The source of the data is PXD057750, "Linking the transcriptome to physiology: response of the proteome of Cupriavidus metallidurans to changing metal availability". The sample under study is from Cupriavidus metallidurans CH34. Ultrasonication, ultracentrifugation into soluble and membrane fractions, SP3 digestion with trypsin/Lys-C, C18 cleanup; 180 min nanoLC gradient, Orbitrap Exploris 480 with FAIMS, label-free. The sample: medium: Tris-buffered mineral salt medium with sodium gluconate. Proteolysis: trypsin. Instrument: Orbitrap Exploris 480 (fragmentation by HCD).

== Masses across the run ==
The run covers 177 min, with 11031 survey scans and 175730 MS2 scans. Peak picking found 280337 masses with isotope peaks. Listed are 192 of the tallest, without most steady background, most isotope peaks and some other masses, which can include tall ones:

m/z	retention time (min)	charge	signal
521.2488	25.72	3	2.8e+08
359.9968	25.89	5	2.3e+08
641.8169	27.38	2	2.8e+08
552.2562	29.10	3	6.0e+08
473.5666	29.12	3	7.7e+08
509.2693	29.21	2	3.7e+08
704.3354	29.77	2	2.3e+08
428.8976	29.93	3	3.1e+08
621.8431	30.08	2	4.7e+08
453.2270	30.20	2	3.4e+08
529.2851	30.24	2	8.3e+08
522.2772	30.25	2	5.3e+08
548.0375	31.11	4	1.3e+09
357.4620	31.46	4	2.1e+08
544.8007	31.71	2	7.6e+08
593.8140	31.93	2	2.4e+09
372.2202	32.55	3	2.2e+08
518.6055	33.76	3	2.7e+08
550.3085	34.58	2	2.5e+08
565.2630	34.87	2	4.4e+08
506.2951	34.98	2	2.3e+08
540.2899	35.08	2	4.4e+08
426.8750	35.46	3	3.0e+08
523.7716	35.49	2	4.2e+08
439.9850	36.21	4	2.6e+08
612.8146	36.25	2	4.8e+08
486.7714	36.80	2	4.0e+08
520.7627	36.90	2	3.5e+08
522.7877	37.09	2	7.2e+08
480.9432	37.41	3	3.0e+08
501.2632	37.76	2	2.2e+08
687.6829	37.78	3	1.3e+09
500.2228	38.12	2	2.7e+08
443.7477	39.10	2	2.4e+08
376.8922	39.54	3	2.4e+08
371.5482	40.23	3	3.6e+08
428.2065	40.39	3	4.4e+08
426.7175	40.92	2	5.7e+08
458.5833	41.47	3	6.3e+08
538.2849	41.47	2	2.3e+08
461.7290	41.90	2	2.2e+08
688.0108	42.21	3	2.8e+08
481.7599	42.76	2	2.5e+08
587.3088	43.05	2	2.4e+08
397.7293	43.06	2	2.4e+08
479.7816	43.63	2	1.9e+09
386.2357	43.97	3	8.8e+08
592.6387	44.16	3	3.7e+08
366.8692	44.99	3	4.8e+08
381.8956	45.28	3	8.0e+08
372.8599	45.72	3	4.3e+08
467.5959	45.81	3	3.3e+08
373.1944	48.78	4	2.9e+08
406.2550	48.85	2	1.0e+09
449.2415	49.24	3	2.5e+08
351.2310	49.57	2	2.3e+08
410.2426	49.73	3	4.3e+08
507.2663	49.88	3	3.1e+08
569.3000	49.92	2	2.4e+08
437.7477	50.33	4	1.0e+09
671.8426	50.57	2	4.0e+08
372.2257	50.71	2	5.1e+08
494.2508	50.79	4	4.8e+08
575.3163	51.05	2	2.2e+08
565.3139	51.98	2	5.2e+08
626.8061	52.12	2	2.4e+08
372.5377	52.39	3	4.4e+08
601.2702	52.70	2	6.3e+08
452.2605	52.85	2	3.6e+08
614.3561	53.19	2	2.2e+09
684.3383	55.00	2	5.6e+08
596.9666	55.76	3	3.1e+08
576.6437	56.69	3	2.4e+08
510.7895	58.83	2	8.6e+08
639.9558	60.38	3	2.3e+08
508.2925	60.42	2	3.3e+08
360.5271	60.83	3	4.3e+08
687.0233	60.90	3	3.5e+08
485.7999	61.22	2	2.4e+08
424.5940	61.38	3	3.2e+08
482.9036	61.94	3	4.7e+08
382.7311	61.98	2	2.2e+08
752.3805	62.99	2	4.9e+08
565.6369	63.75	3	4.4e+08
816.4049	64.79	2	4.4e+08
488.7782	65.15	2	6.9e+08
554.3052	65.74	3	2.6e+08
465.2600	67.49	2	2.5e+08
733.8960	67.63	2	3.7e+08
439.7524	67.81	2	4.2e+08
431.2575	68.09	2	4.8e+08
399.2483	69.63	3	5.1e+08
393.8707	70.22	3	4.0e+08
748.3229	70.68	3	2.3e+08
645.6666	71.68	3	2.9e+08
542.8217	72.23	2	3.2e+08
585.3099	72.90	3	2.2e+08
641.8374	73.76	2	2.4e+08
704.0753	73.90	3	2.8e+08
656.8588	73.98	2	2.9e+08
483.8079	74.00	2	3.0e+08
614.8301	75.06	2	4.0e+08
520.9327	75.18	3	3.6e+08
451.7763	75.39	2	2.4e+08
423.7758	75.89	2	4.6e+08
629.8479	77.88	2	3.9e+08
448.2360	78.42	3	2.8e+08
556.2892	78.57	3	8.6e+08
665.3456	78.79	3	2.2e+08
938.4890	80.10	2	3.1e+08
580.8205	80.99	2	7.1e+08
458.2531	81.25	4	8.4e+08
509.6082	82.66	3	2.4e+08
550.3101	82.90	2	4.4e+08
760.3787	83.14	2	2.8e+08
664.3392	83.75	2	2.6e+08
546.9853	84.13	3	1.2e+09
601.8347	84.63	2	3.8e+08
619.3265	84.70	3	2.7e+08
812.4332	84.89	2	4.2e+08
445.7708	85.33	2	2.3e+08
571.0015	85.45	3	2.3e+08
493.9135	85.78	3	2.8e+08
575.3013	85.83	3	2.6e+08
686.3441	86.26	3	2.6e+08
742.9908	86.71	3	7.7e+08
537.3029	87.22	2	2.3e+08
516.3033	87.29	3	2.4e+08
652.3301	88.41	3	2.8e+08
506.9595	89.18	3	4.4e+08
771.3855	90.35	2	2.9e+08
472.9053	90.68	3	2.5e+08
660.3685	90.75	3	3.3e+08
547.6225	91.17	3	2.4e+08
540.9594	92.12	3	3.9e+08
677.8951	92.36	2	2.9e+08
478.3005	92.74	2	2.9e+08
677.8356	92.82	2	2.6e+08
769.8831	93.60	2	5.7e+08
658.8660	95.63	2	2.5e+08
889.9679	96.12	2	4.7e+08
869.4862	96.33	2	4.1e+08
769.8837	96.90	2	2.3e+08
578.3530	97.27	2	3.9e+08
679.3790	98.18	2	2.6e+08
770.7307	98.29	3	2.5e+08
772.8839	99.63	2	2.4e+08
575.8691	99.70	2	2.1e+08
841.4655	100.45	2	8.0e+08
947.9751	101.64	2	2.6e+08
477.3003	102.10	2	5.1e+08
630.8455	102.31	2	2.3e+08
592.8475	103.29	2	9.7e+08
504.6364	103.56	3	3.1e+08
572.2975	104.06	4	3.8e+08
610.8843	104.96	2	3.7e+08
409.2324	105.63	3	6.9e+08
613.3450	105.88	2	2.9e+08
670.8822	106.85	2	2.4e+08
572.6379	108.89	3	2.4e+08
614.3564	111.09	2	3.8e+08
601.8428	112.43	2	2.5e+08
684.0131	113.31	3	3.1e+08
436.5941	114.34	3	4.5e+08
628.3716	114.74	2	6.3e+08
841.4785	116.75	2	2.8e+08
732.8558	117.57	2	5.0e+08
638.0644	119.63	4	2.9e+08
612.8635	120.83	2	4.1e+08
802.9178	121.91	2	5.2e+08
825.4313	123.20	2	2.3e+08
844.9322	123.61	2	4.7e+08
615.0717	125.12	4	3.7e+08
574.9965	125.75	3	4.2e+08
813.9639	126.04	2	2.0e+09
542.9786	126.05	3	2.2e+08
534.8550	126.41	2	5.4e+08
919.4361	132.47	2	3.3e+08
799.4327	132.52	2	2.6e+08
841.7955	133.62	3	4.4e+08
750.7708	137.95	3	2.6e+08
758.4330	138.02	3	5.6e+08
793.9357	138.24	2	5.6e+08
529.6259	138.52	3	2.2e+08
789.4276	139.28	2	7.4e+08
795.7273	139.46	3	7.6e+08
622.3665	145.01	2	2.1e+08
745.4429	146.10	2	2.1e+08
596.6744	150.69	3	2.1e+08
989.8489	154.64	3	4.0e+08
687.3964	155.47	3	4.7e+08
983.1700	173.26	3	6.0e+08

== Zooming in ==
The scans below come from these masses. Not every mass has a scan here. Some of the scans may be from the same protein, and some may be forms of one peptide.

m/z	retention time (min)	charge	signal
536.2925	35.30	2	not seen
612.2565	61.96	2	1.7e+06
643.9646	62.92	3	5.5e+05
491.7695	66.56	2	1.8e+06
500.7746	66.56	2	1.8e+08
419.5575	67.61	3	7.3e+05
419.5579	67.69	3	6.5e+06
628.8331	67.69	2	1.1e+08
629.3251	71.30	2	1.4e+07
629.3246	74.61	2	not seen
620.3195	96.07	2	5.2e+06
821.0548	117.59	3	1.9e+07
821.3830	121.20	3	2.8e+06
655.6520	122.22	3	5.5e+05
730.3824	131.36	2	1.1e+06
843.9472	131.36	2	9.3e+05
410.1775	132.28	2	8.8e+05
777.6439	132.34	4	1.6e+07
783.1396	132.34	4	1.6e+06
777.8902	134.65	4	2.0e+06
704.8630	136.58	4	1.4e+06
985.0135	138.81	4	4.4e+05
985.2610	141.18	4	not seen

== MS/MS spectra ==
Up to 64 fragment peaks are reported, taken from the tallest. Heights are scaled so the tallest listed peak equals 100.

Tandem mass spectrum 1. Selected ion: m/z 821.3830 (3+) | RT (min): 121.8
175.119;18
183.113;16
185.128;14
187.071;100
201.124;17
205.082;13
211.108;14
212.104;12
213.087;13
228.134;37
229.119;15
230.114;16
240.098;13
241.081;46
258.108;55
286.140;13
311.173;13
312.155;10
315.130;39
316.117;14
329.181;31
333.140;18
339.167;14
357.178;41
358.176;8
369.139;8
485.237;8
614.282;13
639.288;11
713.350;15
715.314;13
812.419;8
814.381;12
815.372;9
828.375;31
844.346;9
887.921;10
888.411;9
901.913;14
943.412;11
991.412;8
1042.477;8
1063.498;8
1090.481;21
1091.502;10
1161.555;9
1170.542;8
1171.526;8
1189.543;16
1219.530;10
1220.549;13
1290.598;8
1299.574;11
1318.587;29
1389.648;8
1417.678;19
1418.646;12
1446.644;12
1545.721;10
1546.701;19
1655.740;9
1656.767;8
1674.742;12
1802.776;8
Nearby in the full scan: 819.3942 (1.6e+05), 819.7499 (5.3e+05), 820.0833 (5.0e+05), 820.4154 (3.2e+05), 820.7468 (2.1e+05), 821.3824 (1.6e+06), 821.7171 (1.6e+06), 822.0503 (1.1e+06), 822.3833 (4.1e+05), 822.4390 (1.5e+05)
Assignments: y2 +EG = 205.08 | y3 +Q = 333.14 | b2 +AN[+0.9840] = 187.07 | b3 +A = 258.11 | b4 +V = 357.18 | b5 +Q = 485.24 | b6 +E = 614.28 | b7 +V = 713.35 | b8 +V = 812.42 | b16 = 1655.74 | b16++ = 828.38 | b17++ +F = 901.91 | y3-H2O = 315.13 | y3-NH3 = 316.12 | b3-H2O = 240.10 | b3-NH3 = 241.08 | b4-H2O = 339.17 | a3 = 230.11 | a4 = 329.18 | parent-H2O+++ = 815.37 | EV-CO internal = 201.12 | EV-H2O internal = 211.11 | VQ internal = 228.13 | EV internal = 229.12 | N[+0.9840]AV internal = 286.14
Match: AN[+0.9840]AVQEVVEAARGDDEFVEVQEG, probability 0.90
From: Small ribosomal subunit protein uS2 (rpsB, Q1LNF8)

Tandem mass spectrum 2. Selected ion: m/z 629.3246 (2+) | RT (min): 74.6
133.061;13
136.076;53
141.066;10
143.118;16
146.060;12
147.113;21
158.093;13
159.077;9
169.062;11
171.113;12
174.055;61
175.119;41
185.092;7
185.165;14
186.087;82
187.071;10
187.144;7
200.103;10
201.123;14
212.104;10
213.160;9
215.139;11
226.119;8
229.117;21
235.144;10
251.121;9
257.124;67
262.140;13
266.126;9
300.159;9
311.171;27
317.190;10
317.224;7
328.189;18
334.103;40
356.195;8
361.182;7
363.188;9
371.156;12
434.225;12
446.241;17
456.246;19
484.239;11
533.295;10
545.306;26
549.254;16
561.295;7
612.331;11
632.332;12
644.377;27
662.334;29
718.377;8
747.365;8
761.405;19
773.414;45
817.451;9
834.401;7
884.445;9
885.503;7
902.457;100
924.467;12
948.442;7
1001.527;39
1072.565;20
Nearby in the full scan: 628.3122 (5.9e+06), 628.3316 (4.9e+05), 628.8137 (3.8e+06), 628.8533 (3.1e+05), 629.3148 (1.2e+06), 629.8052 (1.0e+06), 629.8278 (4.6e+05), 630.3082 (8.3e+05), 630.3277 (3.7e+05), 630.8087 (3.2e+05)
Assignments: y1 +R = 175.12 | y3 +AA = 317.19 | y5 +VE = 545.31 | y6 +V = 644.38 | y7 +E = 773.41 | y8 +Q[+0.9840] = 902.46 | y9 +V = 1001.53 | y10 +A = 1072.57 | b2 +AN = 186.09 | b3 +A = 257.12 | b4 +V = 356.20 | y8-H2O = 884.45 | b2-NH3 = 169.06 | a2 = 158.09 | AV-CO internal = 143.12 | AV internal = 171.11 | VQ[+0.9840]-CO internal = 201.12 | VQ[+0.9840] internal = 229.12 | EVV internal = 328.19
Match: ANAVQ[+0.9840]EVVEAAR, probability 0.99
From: Small ribosomal subunit protein uS2 (rpsB, Q1LNF8)

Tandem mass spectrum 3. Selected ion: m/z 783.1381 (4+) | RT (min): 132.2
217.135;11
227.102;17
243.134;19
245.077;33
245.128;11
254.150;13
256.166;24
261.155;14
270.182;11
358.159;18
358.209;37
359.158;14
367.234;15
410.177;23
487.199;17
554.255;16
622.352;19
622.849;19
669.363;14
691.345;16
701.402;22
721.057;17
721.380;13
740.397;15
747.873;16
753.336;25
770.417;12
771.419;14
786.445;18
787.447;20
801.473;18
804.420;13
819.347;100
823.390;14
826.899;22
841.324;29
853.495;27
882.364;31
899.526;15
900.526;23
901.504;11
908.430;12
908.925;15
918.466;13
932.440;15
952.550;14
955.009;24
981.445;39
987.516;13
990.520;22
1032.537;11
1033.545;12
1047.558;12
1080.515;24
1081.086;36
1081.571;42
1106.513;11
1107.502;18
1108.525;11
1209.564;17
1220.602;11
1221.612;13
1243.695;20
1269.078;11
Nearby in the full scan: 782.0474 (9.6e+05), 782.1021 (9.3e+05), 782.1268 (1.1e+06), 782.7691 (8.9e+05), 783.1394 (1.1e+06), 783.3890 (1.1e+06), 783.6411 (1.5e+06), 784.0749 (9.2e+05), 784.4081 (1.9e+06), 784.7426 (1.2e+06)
Assignments: y8 = 819.35 | y8++ = 410.18 | y9 +I = 932.44 | y24++ = 1269.08
Match: LGIPVIGVVDTNHSPEGIDYVIPGNDDSSK, carrying a sodium ion in place of a proton (+21.982 Da) at an undetermined site, probability 0.40 or something else, probability 0.60
From: Small ribosomal subunit protein uS2 (rpsB, Q1LNF8), if the peptide is right

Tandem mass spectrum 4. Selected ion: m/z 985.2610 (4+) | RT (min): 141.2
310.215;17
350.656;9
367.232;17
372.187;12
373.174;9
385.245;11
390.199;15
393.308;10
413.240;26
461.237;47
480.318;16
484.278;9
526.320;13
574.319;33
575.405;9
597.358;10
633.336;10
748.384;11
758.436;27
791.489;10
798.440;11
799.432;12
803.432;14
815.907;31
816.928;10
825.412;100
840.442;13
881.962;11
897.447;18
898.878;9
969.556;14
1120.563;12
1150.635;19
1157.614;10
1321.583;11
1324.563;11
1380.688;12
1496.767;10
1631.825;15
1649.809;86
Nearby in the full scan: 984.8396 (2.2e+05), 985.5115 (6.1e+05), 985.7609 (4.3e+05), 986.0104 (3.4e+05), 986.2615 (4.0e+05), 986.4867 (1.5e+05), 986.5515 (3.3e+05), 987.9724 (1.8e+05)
Assignments: y7 = 791.49 | y12+++ = 461.24 | y13++ +N = 748.38 | y15 +PG = 1649.81 | y15++ = 825.41 | y16++ +I = 881.96 | y25++ = 1380.69 | b5 = 480.32 | y15-H2O = 1631.83 | b6-H2O = 575.41 | IPV internal = 310.22
Match: LGIPVIGVVDTNHSPEGIDYVIPGNDDSSK[+58.0055]AVALYVR, probability 0.35 or something else, probability 0.65
From: Small ribosomal subunit protein uS2 (rpsB, Q1LNF8), if the peptide is right

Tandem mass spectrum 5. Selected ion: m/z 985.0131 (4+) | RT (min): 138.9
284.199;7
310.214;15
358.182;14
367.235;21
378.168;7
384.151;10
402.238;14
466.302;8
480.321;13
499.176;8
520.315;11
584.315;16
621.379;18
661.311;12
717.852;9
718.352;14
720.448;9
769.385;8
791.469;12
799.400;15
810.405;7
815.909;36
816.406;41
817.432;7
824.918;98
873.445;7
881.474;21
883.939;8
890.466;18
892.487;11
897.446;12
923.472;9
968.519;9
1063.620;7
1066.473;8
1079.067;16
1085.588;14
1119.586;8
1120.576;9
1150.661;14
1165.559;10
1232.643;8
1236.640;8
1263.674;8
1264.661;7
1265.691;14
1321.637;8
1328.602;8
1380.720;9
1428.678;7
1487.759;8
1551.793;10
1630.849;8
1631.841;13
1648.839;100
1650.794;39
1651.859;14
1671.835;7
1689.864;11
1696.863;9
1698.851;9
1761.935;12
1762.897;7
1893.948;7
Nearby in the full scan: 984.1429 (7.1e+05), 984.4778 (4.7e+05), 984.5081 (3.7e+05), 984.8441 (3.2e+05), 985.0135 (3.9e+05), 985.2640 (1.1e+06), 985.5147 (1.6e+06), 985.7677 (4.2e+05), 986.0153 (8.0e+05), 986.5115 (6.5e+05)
Assignments: y5 = 621.38 | y6 +V = 720.45 | y7 +A = 791.47 | y9 +SK[+57.0215] = 1063.62 | y10 +S = 1150.66 | y11 +D = 1265.69 | y12 +D = 1380.72 | y14 +GN = 1551.79 | y15 +P = 1648.84 | y15++ = 824.92 | y16 +I = 1761.94 | y16++ = 881.47 | y27++ = 1487.76 | b3 +LGI = 284.20 | b5 +PV = 480.32 | y15-H2O = 1630.85 | y15-NH3 = 1631.84 | y15-H2O++ = 815.91 | y15-NH3++ = 816.41 | b28-H2O++ = 1428.68 | IPV internal = 310.21 | GIPV internal = 367.24 | DYV internal = 378.17 | PGND internal = 384.15 | PVIGV internal = 466.30
Match: LGIPVIGVVDTNHSPEGIDYVIPGNDDSSK[+57.0215]AVALYVR, probability 0.40 or something else, probability 0.60
From: Small ribosomal subunit protein uS2 (rpsB, Q1LNF8), if the peptide is right

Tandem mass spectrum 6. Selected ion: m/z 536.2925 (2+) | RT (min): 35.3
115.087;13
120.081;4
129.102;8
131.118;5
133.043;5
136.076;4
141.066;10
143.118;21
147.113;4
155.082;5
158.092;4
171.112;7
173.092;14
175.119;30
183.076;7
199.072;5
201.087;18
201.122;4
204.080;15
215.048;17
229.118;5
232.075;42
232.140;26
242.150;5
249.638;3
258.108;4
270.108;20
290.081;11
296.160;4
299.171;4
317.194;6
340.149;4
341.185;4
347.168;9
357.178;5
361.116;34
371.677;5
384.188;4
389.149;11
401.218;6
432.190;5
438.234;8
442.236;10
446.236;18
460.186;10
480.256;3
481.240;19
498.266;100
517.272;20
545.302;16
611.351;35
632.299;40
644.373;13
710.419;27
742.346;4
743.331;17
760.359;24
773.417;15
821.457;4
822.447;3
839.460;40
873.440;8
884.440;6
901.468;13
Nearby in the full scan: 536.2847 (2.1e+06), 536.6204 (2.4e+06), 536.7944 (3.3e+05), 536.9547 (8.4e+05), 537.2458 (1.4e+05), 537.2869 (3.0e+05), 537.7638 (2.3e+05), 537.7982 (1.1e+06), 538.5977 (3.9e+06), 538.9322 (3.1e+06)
Relative to scan 2, the neutral mass is about 186.06 Da lighter. Recurring here: scan 2's y1, y3, y5, y6 and y7.
Assignments: y1 +R = 175.12 | y3 +AA = 317.19 | y4 +E = 446.24 | y5 +V = 545.30 | y6 +V = 644.37 | y7 +E = 773.42 | y8 +Q = 901.47 | b2 +AV = 171.11 | b3 +Q = 299.17 | y1-NH3 = 158.09 | y8-NH3 = 884.44 | y8-H2O++ = 442.24 | a2 = 143.12
Match: AVQEVVEAAR, probability 0.99
From: Small ribosomal subunit protein uS2 (rpsB, Q1LNF8)

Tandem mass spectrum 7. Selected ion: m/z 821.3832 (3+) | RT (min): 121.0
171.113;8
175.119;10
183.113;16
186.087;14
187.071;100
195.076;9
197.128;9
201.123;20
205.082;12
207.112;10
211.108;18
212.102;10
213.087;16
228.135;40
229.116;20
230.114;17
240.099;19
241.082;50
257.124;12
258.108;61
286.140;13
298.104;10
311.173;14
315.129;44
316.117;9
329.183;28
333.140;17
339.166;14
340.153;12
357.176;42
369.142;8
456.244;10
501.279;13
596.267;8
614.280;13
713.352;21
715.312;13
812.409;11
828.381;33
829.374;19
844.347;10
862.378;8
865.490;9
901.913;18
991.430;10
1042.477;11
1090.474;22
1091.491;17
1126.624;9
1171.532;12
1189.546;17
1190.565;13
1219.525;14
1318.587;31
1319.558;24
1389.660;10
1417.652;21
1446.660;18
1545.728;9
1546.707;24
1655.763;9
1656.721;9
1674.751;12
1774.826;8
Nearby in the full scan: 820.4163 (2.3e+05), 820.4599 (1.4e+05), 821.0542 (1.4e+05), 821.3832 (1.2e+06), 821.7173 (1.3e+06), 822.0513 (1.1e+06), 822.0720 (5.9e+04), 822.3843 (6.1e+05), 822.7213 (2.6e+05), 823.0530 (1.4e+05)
Assignments: y2 +EG = 205.08 | y3 +Q = 333.14 | b2 +AN[+0.9840] = 187.07 | b3 +A = 258.11 | b4 +V = 357.18 | b6 +QE = 614.28 | b7 +V = 713.35 | b8 +V = 812.41 | b16 = 1655.76 | b16++ = 828.38 | b17++ +F = 901.91 | y3-H2O = 315.13 | y3-NH3 = 316.12 | b3-H2O = 240.10 | b3-NH3 = 241.08 | b4-H2O = 339.17 | b4-NH3 = 340.15 | b6-H2O = 596.27 | a3 = 230.11 | a4 = 329.18 | AV internal = 171.11 | EV-CO internal = 201.12 | EV-H2O internal = 211.11 | VQ internal = 228.14 | EV internal = 229.12 | N[+0.9840]AV internal = 286.14 | VQEV internal = 456.24
Match: AN[+0.9840]AVQEVVEAARGDDEFVEVQEG, probability 0.40 or something else, probability 0.60
From: Small ribosomal subunit protein uS2 (rpsB, Q1LNF8), if the peptide is right

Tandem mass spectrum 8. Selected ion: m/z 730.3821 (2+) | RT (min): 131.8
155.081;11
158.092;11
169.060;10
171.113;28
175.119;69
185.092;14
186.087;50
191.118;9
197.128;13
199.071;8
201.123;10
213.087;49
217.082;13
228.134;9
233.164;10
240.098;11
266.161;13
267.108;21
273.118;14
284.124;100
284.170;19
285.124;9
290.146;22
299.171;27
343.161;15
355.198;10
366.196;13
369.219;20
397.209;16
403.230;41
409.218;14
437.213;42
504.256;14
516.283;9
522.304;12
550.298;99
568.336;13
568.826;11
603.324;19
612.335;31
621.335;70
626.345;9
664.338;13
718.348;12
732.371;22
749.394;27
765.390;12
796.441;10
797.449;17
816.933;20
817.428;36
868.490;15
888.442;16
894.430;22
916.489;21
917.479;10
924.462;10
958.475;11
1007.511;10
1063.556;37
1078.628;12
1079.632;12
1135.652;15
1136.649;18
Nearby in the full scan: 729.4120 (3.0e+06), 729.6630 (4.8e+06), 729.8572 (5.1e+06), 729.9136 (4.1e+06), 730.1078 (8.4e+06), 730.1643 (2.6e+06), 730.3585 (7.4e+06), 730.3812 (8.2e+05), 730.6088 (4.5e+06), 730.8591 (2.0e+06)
Assignments: y2 +HK = 284.17 | y4 +GY = 504.26 | y5 +V = 603.32 | y6 +D = 718.35 | y7 +V = 817.43 | y7++ = 409.22 | y8 +V = 916.49 | y9 +F = 1063.56 | b2 +PD = 213.09 | b3 +A = 284.12 | b4 +I = 397.21 | y2-H2O = 266.16 | a2 = 185.09
Match: PDAIFVVDVGYHK, probability 0.99
From: Small ribosomal subunit protein uS2 (rpsB, Q1LNF8)

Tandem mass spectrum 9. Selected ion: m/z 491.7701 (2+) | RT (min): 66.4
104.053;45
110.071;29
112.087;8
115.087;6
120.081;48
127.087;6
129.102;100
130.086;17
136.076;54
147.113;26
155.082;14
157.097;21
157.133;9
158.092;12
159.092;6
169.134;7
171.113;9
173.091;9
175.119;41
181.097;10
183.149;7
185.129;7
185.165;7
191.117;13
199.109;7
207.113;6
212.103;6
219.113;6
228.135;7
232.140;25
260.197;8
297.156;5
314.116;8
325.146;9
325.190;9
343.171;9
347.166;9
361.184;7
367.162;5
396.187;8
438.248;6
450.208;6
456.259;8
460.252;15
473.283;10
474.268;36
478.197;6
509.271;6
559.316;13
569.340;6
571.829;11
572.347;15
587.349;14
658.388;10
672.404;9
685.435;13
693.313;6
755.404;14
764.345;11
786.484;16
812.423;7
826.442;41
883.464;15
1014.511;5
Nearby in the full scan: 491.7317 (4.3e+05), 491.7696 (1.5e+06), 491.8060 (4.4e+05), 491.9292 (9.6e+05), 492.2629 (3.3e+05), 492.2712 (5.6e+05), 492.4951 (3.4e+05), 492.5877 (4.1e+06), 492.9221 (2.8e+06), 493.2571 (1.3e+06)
Assignments: y1 +R = 175.12 | y2 +G = 232.14 | y3 +E = 361.18 | y4 +L = 474.27 | y5 +I = 587.35 | y6 +A = 658.39 | y7 +D[-18.0106] = 755.40 | y8 +A = 826.44 | b2 +GV = 157.10 | b3 +A = 228.14 | b4 +D[-18.0106] = 325.15 | b5 +A = 396.19 | b6 +I = 509.27 | y1-NH3 = 158.09 | y3-H2O = 343.17 | y4-H2O = 456.26 | y5-H2O = 569.34 | a2 = 129.10 | a4 = 297.16 | imm(R-NH3) = 112.09
Match: GVAD[-18.0106]AILEGR, probability 0.90
From: Small ribosomal subunit protein uS2 (rpsB, Q1LNF8)

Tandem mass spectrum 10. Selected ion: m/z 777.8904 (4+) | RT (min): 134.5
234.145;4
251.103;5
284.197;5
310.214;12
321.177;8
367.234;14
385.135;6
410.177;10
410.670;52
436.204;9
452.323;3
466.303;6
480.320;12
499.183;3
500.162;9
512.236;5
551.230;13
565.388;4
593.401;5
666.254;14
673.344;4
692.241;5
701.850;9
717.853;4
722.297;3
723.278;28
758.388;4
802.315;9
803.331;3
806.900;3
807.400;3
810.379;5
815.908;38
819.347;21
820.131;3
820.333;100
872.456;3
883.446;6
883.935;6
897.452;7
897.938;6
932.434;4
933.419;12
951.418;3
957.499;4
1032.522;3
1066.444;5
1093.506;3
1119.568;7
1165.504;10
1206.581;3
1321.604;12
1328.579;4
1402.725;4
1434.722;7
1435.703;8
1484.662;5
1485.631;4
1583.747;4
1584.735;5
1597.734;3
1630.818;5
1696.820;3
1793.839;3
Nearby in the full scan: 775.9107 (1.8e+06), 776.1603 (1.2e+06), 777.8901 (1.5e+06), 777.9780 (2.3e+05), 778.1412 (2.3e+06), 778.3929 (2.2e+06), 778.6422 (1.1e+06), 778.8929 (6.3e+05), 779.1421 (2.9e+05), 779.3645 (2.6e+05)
Assignments: y2 +SK = 234.15 | y3 +S = 321.18 | y4 +D = 436.20 | y5 +D = 551.23 | y6 +N[+0.9840] = 666.25 | y7 +G = 723.28 | y8 +P = 820.33 | y8++ = 410.67 | y9 +I = 933.42 | b3 +LGI = 284.20 | b5 +PV = 480.32 | b6 +I = 593.40 | b19++ = 957.50 | y8-H2O = 802.32 | a5 = 452.32 | IPV internal = 310.21 | GIPV internal = 367.23 | PGN[+0.9840]D internal = 385.14 | PVIGV internal = 466.30 | PGN[+0.9840]DD internal = 500.16 | PEGID internal = 512.24
Match: LGIPVIGVVDTNHSPEGIDYVIPGN[+0.9840]DDSSK, probability 0.90
From: Small ribosomal subunit protein uS2 (rpsB, Q1LNF8)

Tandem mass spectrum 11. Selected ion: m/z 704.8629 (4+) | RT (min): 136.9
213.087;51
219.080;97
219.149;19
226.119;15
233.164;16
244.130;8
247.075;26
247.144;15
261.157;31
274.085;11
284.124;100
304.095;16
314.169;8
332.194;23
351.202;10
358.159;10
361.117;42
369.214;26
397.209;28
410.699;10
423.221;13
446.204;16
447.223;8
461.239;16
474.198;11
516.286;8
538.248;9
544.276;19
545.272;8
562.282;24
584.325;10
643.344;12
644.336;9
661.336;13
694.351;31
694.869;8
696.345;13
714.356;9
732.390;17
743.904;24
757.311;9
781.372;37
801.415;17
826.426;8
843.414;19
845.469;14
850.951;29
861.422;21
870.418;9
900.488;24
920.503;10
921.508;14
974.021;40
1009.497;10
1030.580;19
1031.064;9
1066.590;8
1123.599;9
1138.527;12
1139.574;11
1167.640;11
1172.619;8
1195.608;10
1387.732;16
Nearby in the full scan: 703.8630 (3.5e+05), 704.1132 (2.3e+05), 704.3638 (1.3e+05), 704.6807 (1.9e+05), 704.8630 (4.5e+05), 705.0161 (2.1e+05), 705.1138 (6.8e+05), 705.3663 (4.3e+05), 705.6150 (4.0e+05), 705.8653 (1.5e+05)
Assignments: y2 +NK = 261.16 | y3 +A = 332.19 | y4 +E = 461.24 | y5 +T = 562.28 | y7 +AV = 732.39 | y8 +I = 845.47 | y9 +K[+57.0215] = 1030.58 | y10 +H = 1167.64 | y10++ = 584.33 | y12 +GY = 1387.73 | y13++ +V = 743.90 | y14++ +D = 801.42 | y15++ +V = 850.95 | y16++ +V = 900.49 | y17++ +F = 974.02 | y20++ +DAI = 1123.60 | b2 +DM = 247.08 | b3 +G = 304.10 | b4 +G = 361.12 | b5 +I = 474.20 | b8 +PDA = 757.31 | b9 +I = 870.42 | y2-NH3 = 244.13 | y5-H2O = 544.28 | y6-H2O = 643.34 | y6-NH3 = 644.34 | a2 = 219.08 | a5 = 446.20 | PD internal = 213.09 | FV-CO internal = 219.15 | FV internal = 247.14 | PDA internal = 284.12 | VVD internal = 314.17 | IPDA internal = 397.21 | DAIF internal = 447.22
Match: DMGGIPDAIFVVDVGYHK[+57.0215]IAVTEANK, probability 0.70 or something else, probability 0.30
From: Small ribosomal subunit protein uS2 (rpsB, Q1LNF8), if the peptide is right

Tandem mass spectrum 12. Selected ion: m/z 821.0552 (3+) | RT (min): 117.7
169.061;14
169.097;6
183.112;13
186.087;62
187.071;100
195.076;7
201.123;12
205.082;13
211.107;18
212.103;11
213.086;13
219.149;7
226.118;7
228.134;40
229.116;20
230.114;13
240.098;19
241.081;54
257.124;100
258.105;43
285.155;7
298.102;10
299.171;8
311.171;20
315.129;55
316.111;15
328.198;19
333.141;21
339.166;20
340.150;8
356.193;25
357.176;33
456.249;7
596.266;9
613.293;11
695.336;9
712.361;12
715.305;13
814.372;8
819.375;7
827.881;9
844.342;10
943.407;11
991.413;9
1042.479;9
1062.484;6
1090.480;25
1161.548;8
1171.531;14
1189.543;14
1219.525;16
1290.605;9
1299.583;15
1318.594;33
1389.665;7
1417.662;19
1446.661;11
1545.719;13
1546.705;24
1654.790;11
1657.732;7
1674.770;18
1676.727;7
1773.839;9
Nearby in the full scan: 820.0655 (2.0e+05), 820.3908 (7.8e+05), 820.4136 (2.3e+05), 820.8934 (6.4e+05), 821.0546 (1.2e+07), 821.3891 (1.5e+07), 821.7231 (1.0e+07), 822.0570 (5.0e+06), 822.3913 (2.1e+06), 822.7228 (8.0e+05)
Relative to scan 1, the neutral mass is about 0.98 Da lighter. Recurring here: that scan's y2 and y3. Shifted by that mass: scan 1's b2 to 186.09, b3 to 257.12, b4 to 356.19, b6 to 613.29, b7 to 712.36.
Assignments: y2 +EG = 205.08 | y3 +Q = 333.14 | b2 +AN = 186.09 | b3 +A = 257.12 | b4 +V = 356.19 | b6 +QE = 613.29 | b7 +V = 712.36 | b16++ = 827.88 | y2-H2O = 187.07 | y3-H2O = 315.13 | y3-NH3 = 316.11 | b2-NH3 = 169.06 | b3-NH3 = 240.10 | b4-NH3 = 339.17 | b6-NH3 = 596.27 | b7-NH3 = 695.34 | b16-NH3++ = 819.38 | a4 = 328.20 | EV-CO internal = 201.12 | EV-H2O internal = 211.11 | VQ internal = 228.13 | EV internal = 229.12 | NAV internal = 285.16 | AVQ internal = 299.17 | VQE internal = 357.18
Match: ANAVQEVVEAARGDDEFVEVQEG, probability 0.90
From: Small ribosomal subunit protein uS2 (rpsB, Q1LNF8)

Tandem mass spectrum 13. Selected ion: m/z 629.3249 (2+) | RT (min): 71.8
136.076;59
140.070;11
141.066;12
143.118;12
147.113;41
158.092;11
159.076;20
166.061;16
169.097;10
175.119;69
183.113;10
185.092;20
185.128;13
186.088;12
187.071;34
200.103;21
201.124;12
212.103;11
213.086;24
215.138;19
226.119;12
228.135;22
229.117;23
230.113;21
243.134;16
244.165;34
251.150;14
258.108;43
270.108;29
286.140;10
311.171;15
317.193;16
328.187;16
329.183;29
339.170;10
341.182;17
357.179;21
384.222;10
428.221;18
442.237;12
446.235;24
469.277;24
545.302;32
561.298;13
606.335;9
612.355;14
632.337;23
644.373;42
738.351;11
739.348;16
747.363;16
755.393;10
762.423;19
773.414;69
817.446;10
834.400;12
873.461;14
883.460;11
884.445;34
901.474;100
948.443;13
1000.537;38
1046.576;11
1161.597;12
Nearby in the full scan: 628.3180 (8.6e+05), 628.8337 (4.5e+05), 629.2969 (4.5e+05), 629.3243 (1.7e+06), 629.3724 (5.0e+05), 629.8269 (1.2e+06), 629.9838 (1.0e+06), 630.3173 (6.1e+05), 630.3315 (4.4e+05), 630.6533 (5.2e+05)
The same precursor as scan 2, but 3 min earlier. A modification may sit on another residue here, which would move the fragments between the two sites. The peaks in common include that scan's y1, y3, y5, y6 and y7.
Assignments: y1 +R = 175.12 | y3 +AA = 317.19 | y4 +E = 446.24 | y5 +V = 545.30 | y6 +V = 644.37 | y7 +E = 773.41 | y8 +Q = 901.47 | y9 +V = 1000.54 | b2 +AN[+0.9840] = 187.07 | b3 +A = 258.11 | b4 +V = 357.18 | y1-NH3 = 158.09 | y4-H2O = 428.22 | y8-H2O = 883.46 | y8-NH3 = 884.45 | y8-H2O++ = 442.24 | a2 = 159.08 | a3 = 230.11 | a4 = 329.18 | EV-CO internal = 201.12 | VQ internal = 228.14 | EV internal = 229.12 | N[+0.9840]AV internal = 286.14 | EVV internal = 328.19
Match: AN[+0.9840]AVQEVVEAAR, probability 0.98
From: Small ribosomal subunit protein uS2 (rpsB, Q1LNF8)

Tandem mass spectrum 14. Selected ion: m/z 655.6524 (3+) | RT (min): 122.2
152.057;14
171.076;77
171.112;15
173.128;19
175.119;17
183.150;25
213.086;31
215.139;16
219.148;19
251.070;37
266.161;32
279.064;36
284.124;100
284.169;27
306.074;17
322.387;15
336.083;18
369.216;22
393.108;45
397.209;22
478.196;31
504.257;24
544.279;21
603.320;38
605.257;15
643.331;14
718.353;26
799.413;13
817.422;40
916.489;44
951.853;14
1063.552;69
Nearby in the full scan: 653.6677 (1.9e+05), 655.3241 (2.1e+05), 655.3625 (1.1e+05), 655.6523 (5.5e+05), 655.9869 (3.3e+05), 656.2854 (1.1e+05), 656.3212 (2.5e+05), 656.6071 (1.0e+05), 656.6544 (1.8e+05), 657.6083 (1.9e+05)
Compared with scan 8, the neutral mass is about 505.19 Da heavier. Recurring here: that scan's y2, y4, y5, y6, y7, y8 and y9.
Assignments: y2 +HK = 284.17 | y4 +GY = 504.26 | y5 +V = 603.32 | y6 +D = 718.35 | y7 +V = 817.42 | y8 +V = 916.49 | y9 +F = 1063.55 | b2 +DM[+31.9898] = 279.06 | b3 +G = 336.08 | b4 +G = 393.11 | y2-H2O = 266.16 | y7-H2O = 799.41 | a2 = 251.07 | GI internal = 171.11 | PD internal = 213.09 | PDA internal = 284.12 | IPDA internal = 397.21 | PDAIF internal = 544.28
Match: DM[+31.9898]GGIPDAIFVVDVGYHK, probability 0.90
From: Small ribosomal subunit protein uS2 (rpsB, Q1LNF8)

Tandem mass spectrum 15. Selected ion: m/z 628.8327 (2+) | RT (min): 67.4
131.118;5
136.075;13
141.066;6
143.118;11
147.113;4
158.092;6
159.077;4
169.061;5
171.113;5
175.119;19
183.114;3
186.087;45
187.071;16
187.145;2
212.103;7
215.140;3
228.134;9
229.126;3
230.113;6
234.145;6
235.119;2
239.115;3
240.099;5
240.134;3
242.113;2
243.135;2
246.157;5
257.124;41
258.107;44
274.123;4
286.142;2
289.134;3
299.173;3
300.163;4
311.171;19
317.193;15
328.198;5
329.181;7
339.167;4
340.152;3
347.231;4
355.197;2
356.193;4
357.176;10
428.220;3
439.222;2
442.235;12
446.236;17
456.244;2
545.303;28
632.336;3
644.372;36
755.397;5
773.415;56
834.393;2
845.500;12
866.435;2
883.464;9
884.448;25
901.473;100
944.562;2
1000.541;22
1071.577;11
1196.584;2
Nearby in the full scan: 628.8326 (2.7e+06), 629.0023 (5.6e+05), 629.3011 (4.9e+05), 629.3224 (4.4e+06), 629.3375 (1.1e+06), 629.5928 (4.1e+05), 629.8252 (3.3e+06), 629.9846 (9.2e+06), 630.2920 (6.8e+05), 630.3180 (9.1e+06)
Relative to scan 2, the neutral mass is about 0.98 Da lighter. The peaks in common include that scan's b2, b3, b4, y1, y3, y5, y6 and y7. Shifted by that mass: that scan's y8 to 901.47, y9 to 1000.54, y10 to 1071.58.
Assignments: y1 +R = 175.12 | y2 +A = 246.16 | y3 +A = 317.19 | y4 +E = 446.24 | y5 +V = 545.30 | y6 +V = 644.37 | y7 +E = 773.42 | y8 +Q = 901.47 | y9 +V = 1000.54 | y10 +A = 1071.58 | b2 +AN = 186.09 | b3 +A = 257.12 | b4 +V = 356.19 | y3-NH3 = 300.16 | y7-H2O = 755.40 | y8-H2O = 883.46 | y8-NH3 = 884.45 | y8-H2O++ = 442.24 | b2-NH3 = 169.06 | b3-H2O = 239.12 | b3-NH3 = 240.10 | b4-NH3 = 339.17 | a2 = 158.09 | a3 = 229.13 | a4 = 328.20 | AV-CO internal = 143.12 | AV internal = 171.11 | VQ internal = 228.13 | QE-CO internal = 230.11 | QE internal = 258.11 | AVQ internal = 299.17 | VQE internal = 357.18 | VQEV internal = 456.24
Match: ANAVQEVVEAAR, probability 0.99
From: Small ribosomal subunit protein uS2 (rpsB, Q1LNF8)

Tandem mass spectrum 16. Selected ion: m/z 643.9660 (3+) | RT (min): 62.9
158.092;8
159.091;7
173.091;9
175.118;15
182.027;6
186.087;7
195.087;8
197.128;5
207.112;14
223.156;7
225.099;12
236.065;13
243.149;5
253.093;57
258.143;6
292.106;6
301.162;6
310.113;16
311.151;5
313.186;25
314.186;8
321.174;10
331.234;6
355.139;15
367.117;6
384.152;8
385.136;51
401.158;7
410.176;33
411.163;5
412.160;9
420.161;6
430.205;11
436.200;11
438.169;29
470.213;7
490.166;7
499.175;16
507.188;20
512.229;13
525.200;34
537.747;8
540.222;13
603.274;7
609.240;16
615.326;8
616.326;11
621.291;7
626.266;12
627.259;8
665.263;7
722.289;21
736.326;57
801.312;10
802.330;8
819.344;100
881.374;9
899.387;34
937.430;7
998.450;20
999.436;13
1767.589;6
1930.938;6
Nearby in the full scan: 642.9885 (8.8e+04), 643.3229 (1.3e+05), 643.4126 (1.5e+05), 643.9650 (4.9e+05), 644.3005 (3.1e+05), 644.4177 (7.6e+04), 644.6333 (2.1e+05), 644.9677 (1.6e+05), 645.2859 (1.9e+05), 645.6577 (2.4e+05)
Assignments: y3 +SSK = 321.17 | y4 +D = 436.20 | y6 +ND = 665.26 | y7 +G = 722.29 | y8 +P = 819.34 | y8++ = 410.18 | b2 +HS = 225.10 | b6 = 621.29 | b6++ = 311.15 | b7 +D = 736.33 | b8 +Y = 899.39 | b9 +V = 998.45 | y8-NH3 = 802.33 | b6-H2O = 603.27 | b8-H2O = 881.37 | PGNDD internal = 499.18 | PEGID internal = 512.23
Match: HSPEGIDYVIPGNDDSSK, probability 0.99
From: Small ribosomal subunit protein uS2 (rpsB, Q1LNF8)

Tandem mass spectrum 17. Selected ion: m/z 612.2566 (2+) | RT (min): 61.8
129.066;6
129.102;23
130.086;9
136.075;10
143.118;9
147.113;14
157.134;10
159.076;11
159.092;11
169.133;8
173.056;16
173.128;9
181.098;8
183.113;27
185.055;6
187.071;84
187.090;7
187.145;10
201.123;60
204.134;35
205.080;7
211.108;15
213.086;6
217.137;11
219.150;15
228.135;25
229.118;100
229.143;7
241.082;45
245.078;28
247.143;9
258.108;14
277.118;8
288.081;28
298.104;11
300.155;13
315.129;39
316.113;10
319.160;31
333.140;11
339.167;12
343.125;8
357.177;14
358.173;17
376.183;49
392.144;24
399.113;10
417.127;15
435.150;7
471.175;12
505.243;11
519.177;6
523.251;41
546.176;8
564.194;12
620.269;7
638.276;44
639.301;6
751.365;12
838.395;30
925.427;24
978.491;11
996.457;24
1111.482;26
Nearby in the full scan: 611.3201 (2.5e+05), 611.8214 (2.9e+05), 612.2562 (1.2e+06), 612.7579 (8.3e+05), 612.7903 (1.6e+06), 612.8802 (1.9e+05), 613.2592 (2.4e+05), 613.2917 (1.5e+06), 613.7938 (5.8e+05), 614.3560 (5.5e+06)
Assignments: y2 +EG = 205.08 | y3 +Q = 333.14 | b2 +GD = 173.06 | b3 +D = 288.08 | b4 +E = 417.13 | b5 +F = 564.19 | y2-H2O = 187.07 | y3-H2O = 315.13 | y3-NH3 = 316.11 | b4-H2O = 399.11 | b5-H2O = 546.18
Match: GDDEFVEVQEG, probability 0.90
From: Small ribosomal subunit protein uS2 (rpsB, Q1LNF8)

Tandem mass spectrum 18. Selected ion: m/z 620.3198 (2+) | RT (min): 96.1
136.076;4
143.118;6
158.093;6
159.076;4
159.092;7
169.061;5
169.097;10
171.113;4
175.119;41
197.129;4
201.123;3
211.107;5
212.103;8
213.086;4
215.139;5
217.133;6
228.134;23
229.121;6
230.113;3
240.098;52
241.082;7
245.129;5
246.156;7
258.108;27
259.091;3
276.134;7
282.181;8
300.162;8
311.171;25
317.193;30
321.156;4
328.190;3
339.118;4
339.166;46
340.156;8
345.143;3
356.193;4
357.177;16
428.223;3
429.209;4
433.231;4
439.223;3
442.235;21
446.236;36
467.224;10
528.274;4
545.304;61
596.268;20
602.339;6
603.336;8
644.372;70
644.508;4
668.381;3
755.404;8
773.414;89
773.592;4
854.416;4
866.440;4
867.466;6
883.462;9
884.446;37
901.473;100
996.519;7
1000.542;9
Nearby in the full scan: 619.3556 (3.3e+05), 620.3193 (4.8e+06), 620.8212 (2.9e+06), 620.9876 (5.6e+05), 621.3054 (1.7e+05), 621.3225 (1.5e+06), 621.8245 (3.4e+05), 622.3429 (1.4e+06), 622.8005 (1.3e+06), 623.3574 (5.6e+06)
Compared with scan 15, the neutral mass is about 17.03 Da lighter. Shared peaks include scan 15's y2, y3, y4, y5, y6, y7, y8 and y9. Shifted by that mass: that scan's b2 to 169.06, b3 to 240.10, b4 to 339.17.
Assignments: y1 +R = 175.12 | y2 +A = 246.16 | y3 +A = 317.19 | y4 +E = 446.24 | y5 +V = 545.30 | y6 +V = 644.37 | y7 +E = 773.41 | y8 +Q = 901.47 | y9 +V = 1000.54 | b2 +AN[-17.0265] = 169.06 | b3 +A = 240.10 | b4 +V = 339.17 | b5 +Q = 467.22 | b6 +E = 596.27 | y1-NH3 = 158.09 | y4-H2O = 428.22 | y4-NH3 = 429.21 | y5-NH3 = 528.27 | y7-H2O = 755.40 | y8-H2O = 883.46 | y8-NH3 = 884.45 | y8-H2O++ = 442.24 | b4-H2O = 321.16 | a3 = 212.10 | a4 = 311.17 | AV-CO internal = 143.12 | AV internal = 171.11 | VQ internal = 228.13 | QE-CO internal = 230.11 | QE internal = 258.11 | VQE internal = 357.18
Match: AN[-17.0265]AVQEVVEAAR, probability 0.70 or something else, probability 0.30
From: Small ribosomal subunit protein uS2 (rpsB, Q1LNF8), if the peptide is right

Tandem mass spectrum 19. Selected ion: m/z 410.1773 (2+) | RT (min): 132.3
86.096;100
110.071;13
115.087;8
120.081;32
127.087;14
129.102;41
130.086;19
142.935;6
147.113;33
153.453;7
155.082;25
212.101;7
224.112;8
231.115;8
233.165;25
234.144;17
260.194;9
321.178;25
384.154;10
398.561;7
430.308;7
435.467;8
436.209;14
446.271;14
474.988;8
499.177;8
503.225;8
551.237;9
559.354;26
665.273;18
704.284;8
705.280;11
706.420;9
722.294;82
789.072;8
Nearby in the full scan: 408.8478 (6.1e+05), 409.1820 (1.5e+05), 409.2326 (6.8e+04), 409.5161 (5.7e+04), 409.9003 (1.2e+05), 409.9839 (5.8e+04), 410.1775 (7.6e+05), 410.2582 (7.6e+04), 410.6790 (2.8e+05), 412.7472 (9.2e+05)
Against scan 16, this peptide measures about 1110.54 Da lighter. Shared peaks include that scan's y3, y4, y6 and y7.
Assignments: y1 +K = 147.11 | y2 +S = 234.14 | y3 +S = 321.18 | y4 +D = 436.21 | y5 +D = 551.24 | y6 +N = 665.27 | y7 +G = 722.29 | b2 +PG = 155.08 | b4 +ND = 384.15 | b5 +D = 499.18 | y1-H2O = 129.10 | y1-NH3 = 130.09 | y7-H2O = 704.28 | y7-NH3 = 705.28 | a2 = 127.09
Match: PGNDDSSK, probability 0.99
From: Small ribosomal subunit protein uS2 (rpsB, Q1LNF8)

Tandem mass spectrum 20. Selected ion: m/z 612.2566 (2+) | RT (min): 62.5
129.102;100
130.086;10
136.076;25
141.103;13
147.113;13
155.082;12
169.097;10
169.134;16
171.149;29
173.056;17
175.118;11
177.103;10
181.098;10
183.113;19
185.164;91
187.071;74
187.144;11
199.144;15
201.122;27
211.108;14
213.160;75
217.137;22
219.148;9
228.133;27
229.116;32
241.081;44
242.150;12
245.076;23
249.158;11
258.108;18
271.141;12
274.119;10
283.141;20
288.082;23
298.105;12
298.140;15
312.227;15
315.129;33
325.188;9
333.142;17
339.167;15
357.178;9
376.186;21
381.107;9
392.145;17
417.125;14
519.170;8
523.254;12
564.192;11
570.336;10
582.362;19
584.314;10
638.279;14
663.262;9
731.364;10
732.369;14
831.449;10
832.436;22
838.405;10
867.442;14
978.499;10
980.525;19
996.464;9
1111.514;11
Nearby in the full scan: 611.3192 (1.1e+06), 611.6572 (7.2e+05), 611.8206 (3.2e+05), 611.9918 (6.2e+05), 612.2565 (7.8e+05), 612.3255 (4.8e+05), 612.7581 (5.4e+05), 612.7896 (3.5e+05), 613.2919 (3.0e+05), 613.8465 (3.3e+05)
Same precursor as scan 17. Shared peaks include scan 17's b2, b3, b4, b5 and y3.
Assignments: y3 +QEG = 333.14 | b2 +GD = 173.06 | b3 +D = 288.08 | b4 +E = 417.13 | b5 +F = 564.19 | b6 +V = 663.26 | y2-H2O = 187.07 | y3-H2O = 315.13
Match: GDDEFVEVQEG, probability 0.85 or something else, probability 0.15
From: Small ribosomal subunit protein uS2 (rpsB, Q1LNF8)

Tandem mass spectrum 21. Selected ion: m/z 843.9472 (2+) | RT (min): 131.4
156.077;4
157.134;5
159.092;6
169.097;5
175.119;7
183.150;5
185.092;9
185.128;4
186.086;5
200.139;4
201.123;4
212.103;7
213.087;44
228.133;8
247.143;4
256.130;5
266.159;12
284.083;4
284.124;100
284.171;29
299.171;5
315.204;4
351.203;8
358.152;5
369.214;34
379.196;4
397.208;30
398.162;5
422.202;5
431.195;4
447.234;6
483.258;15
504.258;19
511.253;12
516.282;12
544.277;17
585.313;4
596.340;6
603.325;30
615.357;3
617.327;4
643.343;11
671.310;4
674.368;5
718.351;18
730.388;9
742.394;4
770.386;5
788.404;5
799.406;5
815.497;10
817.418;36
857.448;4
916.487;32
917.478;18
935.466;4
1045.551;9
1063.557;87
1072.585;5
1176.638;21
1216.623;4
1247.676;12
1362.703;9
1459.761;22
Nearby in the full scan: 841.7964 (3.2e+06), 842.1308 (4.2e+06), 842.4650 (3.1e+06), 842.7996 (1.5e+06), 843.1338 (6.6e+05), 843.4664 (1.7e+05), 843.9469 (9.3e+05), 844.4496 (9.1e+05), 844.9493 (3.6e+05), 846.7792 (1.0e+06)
Relative to scan 8, the neutral mass is about 227.13 Da heavier. The two peak together, so the shorter may have broken off the longer in the ion source. The peaks in common include that scan's y2, y4, y5, y6, y7, y8 and y9. Moved by the same mass: scan 8's b3 to 511.25 (b6 here).
Assignments: y2 +HK = 284.17 | y3 +Y = 447.23 | y4 +G = 504.26 | y5 +V = 603.33 | y6 +D = 718.35 | y7 +V = 817.42 | y8 +V = 916.49 | y9 +F = 1063.56 | y10 +I = 1176.64 | y11 +A = 1247.68 | y12 +D = 1362.70 | y13 +P = 1459.76 | y13++ = 730.39 | b3 +GGI = 228.13 | b6 +PDA = 511.25 | y2-H2O = 266.16 | y7-H2O = 799.41 | y9-H2O = 1045.55 | b5-H2O = 422.20 | a3 = 200.14 | a6 = 483.26 | AI-CO internal = 157.13 | PD-CO internal = 185.09 | AI internal = 185.13 | PD internal = 213.09 | FV internal = 247.14 | PDA internal = 284.12 | GYH internal = 358.15 | IPDA internal = 397.21 | PDAIF internal = 544.28 | PDAIFV internal = 643.34
Match: GGIPDAIFVVDVGYHK, probability 0.99
From: Small ribosomal subunit protein uS2 (rpsB, Q1LNF8)

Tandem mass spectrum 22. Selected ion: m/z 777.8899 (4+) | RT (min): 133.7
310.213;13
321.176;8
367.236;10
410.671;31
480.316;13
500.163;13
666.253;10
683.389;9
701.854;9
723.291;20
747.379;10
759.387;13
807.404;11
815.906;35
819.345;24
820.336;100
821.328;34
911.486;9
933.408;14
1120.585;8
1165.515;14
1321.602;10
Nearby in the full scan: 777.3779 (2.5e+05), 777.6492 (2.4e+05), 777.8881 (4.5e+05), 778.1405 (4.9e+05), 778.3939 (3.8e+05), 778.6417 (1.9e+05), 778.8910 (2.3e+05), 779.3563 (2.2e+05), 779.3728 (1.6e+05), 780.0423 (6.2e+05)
Same precursor as scan 10. The peaks in common include scan 10's b5, y3, y6, y7, y8, y8++ and y9.
Assignments: y3 +SSK = 321.18 | y6 +N[+0.9840]DD = 666.25 | y7 +G = 723.29 | y8 +P = 820.34 | y8++ = 410.67 | y9 +I = 933.41 | b5 = 480.32 | IPV internal = 310.21 | GIPV internal = 367.24 | PGN[+0.9840]DD internal = 500.16
Match: LGIPVIGVVDTNHSPEGIDYVIPGN[+0.9840]DDSSK, probability 0.55 or something else, probability 0.45
From: Small ribosomal subunit protein uS2 (rpsB, Q1LNF8), if the peptide is right

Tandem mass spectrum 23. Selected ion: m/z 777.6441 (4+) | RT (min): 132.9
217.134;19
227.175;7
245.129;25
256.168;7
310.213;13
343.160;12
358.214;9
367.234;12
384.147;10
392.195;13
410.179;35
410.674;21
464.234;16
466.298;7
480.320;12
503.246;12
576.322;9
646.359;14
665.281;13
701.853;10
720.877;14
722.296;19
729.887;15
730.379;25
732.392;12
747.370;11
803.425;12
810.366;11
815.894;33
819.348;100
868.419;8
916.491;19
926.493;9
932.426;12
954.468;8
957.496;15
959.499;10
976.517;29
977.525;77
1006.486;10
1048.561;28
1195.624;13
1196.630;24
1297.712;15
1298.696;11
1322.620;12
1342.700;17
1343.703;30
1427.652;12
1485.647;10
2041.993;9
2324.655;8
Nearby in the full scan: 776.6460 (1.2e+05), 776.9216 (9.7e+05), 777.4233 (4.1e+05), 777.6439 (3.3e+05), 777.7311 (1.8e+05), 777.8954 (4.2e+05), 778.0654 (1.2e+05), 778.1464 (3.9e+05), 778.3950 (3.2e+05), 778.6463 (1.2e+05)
Against scan 10, the neutral mass is about 0.99 Da lighter. Shared peaks include scan 10's b5 and b19++. Moved by the same mass, divided by the ion's charge: that scan's y6 to 665.28, y7 to 722.30, y8 to 819.35, y8++ to 410.18, y9 to 932.43.
Assignments: y6 = 665.28 | y7 +G = 722.30 | y8 +P = 819.35 | y8++ = 410.18 | y9 +I = 932.43 | b5 = 480.32 | b19++ = 957.50 | b13-H2O = 1297.71 | b13-NH3 = 1298.70 | GVV internal = 256.17 | IPV internal = 310.21 | GIPV internal = 367.23
Match: LGIPVIGVVDTNHSPEGIDYVIPGNDDSSK, probability 0.60 or something else, probability 0.40
From: Small ribosomal subunit protein uS2 (rpsB, Q1LNF8), if the peptide is right

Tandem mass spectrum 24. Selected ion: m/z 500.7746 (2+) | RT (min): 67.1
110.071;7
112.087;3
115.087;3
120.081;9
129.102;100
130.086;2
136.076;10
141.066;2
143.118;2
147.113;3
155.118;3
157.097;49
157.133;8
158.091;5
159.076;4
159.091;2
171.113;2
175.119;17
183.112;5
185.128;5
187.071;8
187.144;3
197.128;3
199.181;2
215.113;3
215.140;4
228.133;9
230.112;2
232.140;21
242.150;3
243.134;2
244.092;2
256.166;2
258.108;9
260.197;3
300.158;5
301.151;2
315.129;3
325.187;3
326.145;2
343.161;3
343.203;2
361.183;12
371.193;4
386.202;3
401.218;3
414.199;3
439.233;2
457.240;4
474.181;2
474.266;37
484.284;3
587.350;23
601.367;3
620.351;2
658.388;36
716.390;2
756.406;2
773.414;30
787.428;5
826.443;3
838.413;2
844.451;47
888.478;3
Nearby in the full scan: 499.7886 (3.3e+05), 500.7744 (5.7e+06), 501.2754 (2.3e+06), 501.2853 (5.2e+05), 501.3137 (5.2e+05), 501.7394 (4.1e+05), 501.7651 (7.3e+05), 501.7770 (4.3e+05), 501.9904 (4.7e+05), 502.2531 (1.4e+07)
Compared with scan 9, the neutral mass is about 18.01 Da heavier. Recurring here: that scan's b2, b3, y1, y2, y3, y4, y5 and y6. Moved by the same mass: scan 9's b4 to 343.16, b5 to 414.20, y7 to 773.41, y8 to 844.45.
Assignments: y1 +R = 175.12 | y2 +G = 232.14 | y3 +E = 361.18 | y4 +L = 474.27 | y5 +I = 587.35 | y6 +A = 658.39 | y7 +D = 773.41 | y8 +A = 844.45 | b2 +GV = 157.10 | b3 +A = 228.13 | b4 +D = 343.16 | b5 +A = 414.20 | y1-NH3 = 158.09 | y2-NH3 = 215.11 | y4-NH3 = 457.24 | a2 = 129.10 | a5 = 386.20 | VA-CO internal = 143.12 | AI-CO internal = 157.13 | AD-CO internal = 159.08 | VA internal = 171.11 | AI internal = 185.13 | AD internal = 187.07 | LE internal = 243.13 | ADA internal = 258.11 | DAI internal = 300.16 | ADAI internal = 371.19 | imm(R-NH3) = 112.09
Match: GVADAILEGR, probability 0.99
From: Small ribosomal subunit protein uS2 (rpsB, Q1LNF8)
Probably mixed in: LTADLEALR/2 at m/z 501.28, with b2 = 215.14 | y5 = 601.37 | y6 = 716.39 | y7 = 787.43 | y8 = 888.48

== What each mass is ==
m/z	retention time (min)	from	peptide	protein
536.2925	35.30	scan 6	AVQEVVEAAR	rpsB
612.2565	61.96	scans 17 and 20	GDDEFVEVQEG	rpsB
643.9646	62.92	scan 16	HSPEGIDYVIPGNDDSSK	rpsB
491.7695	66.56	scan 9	GVAD[-18.0106]AILEGR	rpsB
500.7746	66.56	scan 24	GVADAILEGR	rpsB
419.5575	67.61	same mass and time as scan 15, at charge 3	ANAVQEVVEAAR	rpsB
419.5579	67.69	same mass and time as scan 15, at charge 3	ANAVQEVVEAAR	rpsB
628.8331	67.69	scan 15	ANAVQEVVEAAR	rpsB
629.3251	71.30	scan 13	AN[+0.9840]AVQEVVEAAR	rpsB
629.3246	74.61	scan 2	ANAVQ[+0.9840]EVVEAAR	rpsB
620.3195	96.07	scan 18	AN[-17.0265]AVQEVVEAAR (uncertain)	rpsB, if the peptide is right
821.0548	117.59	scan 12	ANAVQEVVEAARGDDEFVEVQEG	rpsB
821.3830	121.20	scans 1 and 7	AN[+0.9840]AVQEVVEAARGDDEFVEVQEG	rpsB
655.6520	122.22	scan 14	DM[+31.9898]GGIPDAIFVVDVGYHK	rpsB
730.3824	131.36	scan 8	PDAIFVVDVGYHK	rpsB
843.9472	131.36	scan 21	GGIPDAIFVVDVGYHK	rpsB
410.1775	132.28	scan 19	PGNDDSSK	rpsB
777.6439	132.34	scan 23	LGIPVIGVVDTNHSPEGIDYVIPGNDDSSK (uncertain)	rpsB, if the peptide is right
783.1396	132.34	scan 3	LGIPVIGVVDTNHSPEGIDYVIPGNDDSSK plus a sodium ion in place of a proton (+21.982 Da), site not determined (only a guess)	rpsB, if the peptide is right
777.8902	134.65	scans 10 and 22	LGIPVIGVVDTNHSPEGIDYVIPGN[+0.9840]DDSSK	rpsB
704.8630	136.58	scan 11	DMGGIPDAIFVVDVGYHK[+57.0215]IAVTEANK (uncertain)	rpsB, if the peptide is right
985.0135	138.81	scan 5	LGIPVIGVVDTNHSPEGIDYVIPGNDDSSK[+57.0215]AVALYVR (only a guess)	rpsB, if the peptide is right
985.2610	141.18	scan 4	LGIPVIGVVDTNHSPEGIDYVIPGNDDSSK[+58.0055]AVALYVR (only a guess)	rpsB, if the peptide is right

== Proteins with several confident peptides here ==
- Scans 1, 2, 6, 8, 9, 10, 12, 13, 14, 15, 16, 17, 19, 20, 21 and 24: 11 peptides of Small ribosomal subunit protein uS2 (rpsB, Q1LNF8). These scans cover residues 152-169, 178-207 and 215-247 of its 247 residues. Scans 3, 4, 5, 7, 11, 18, 22 and 23 may belong here too.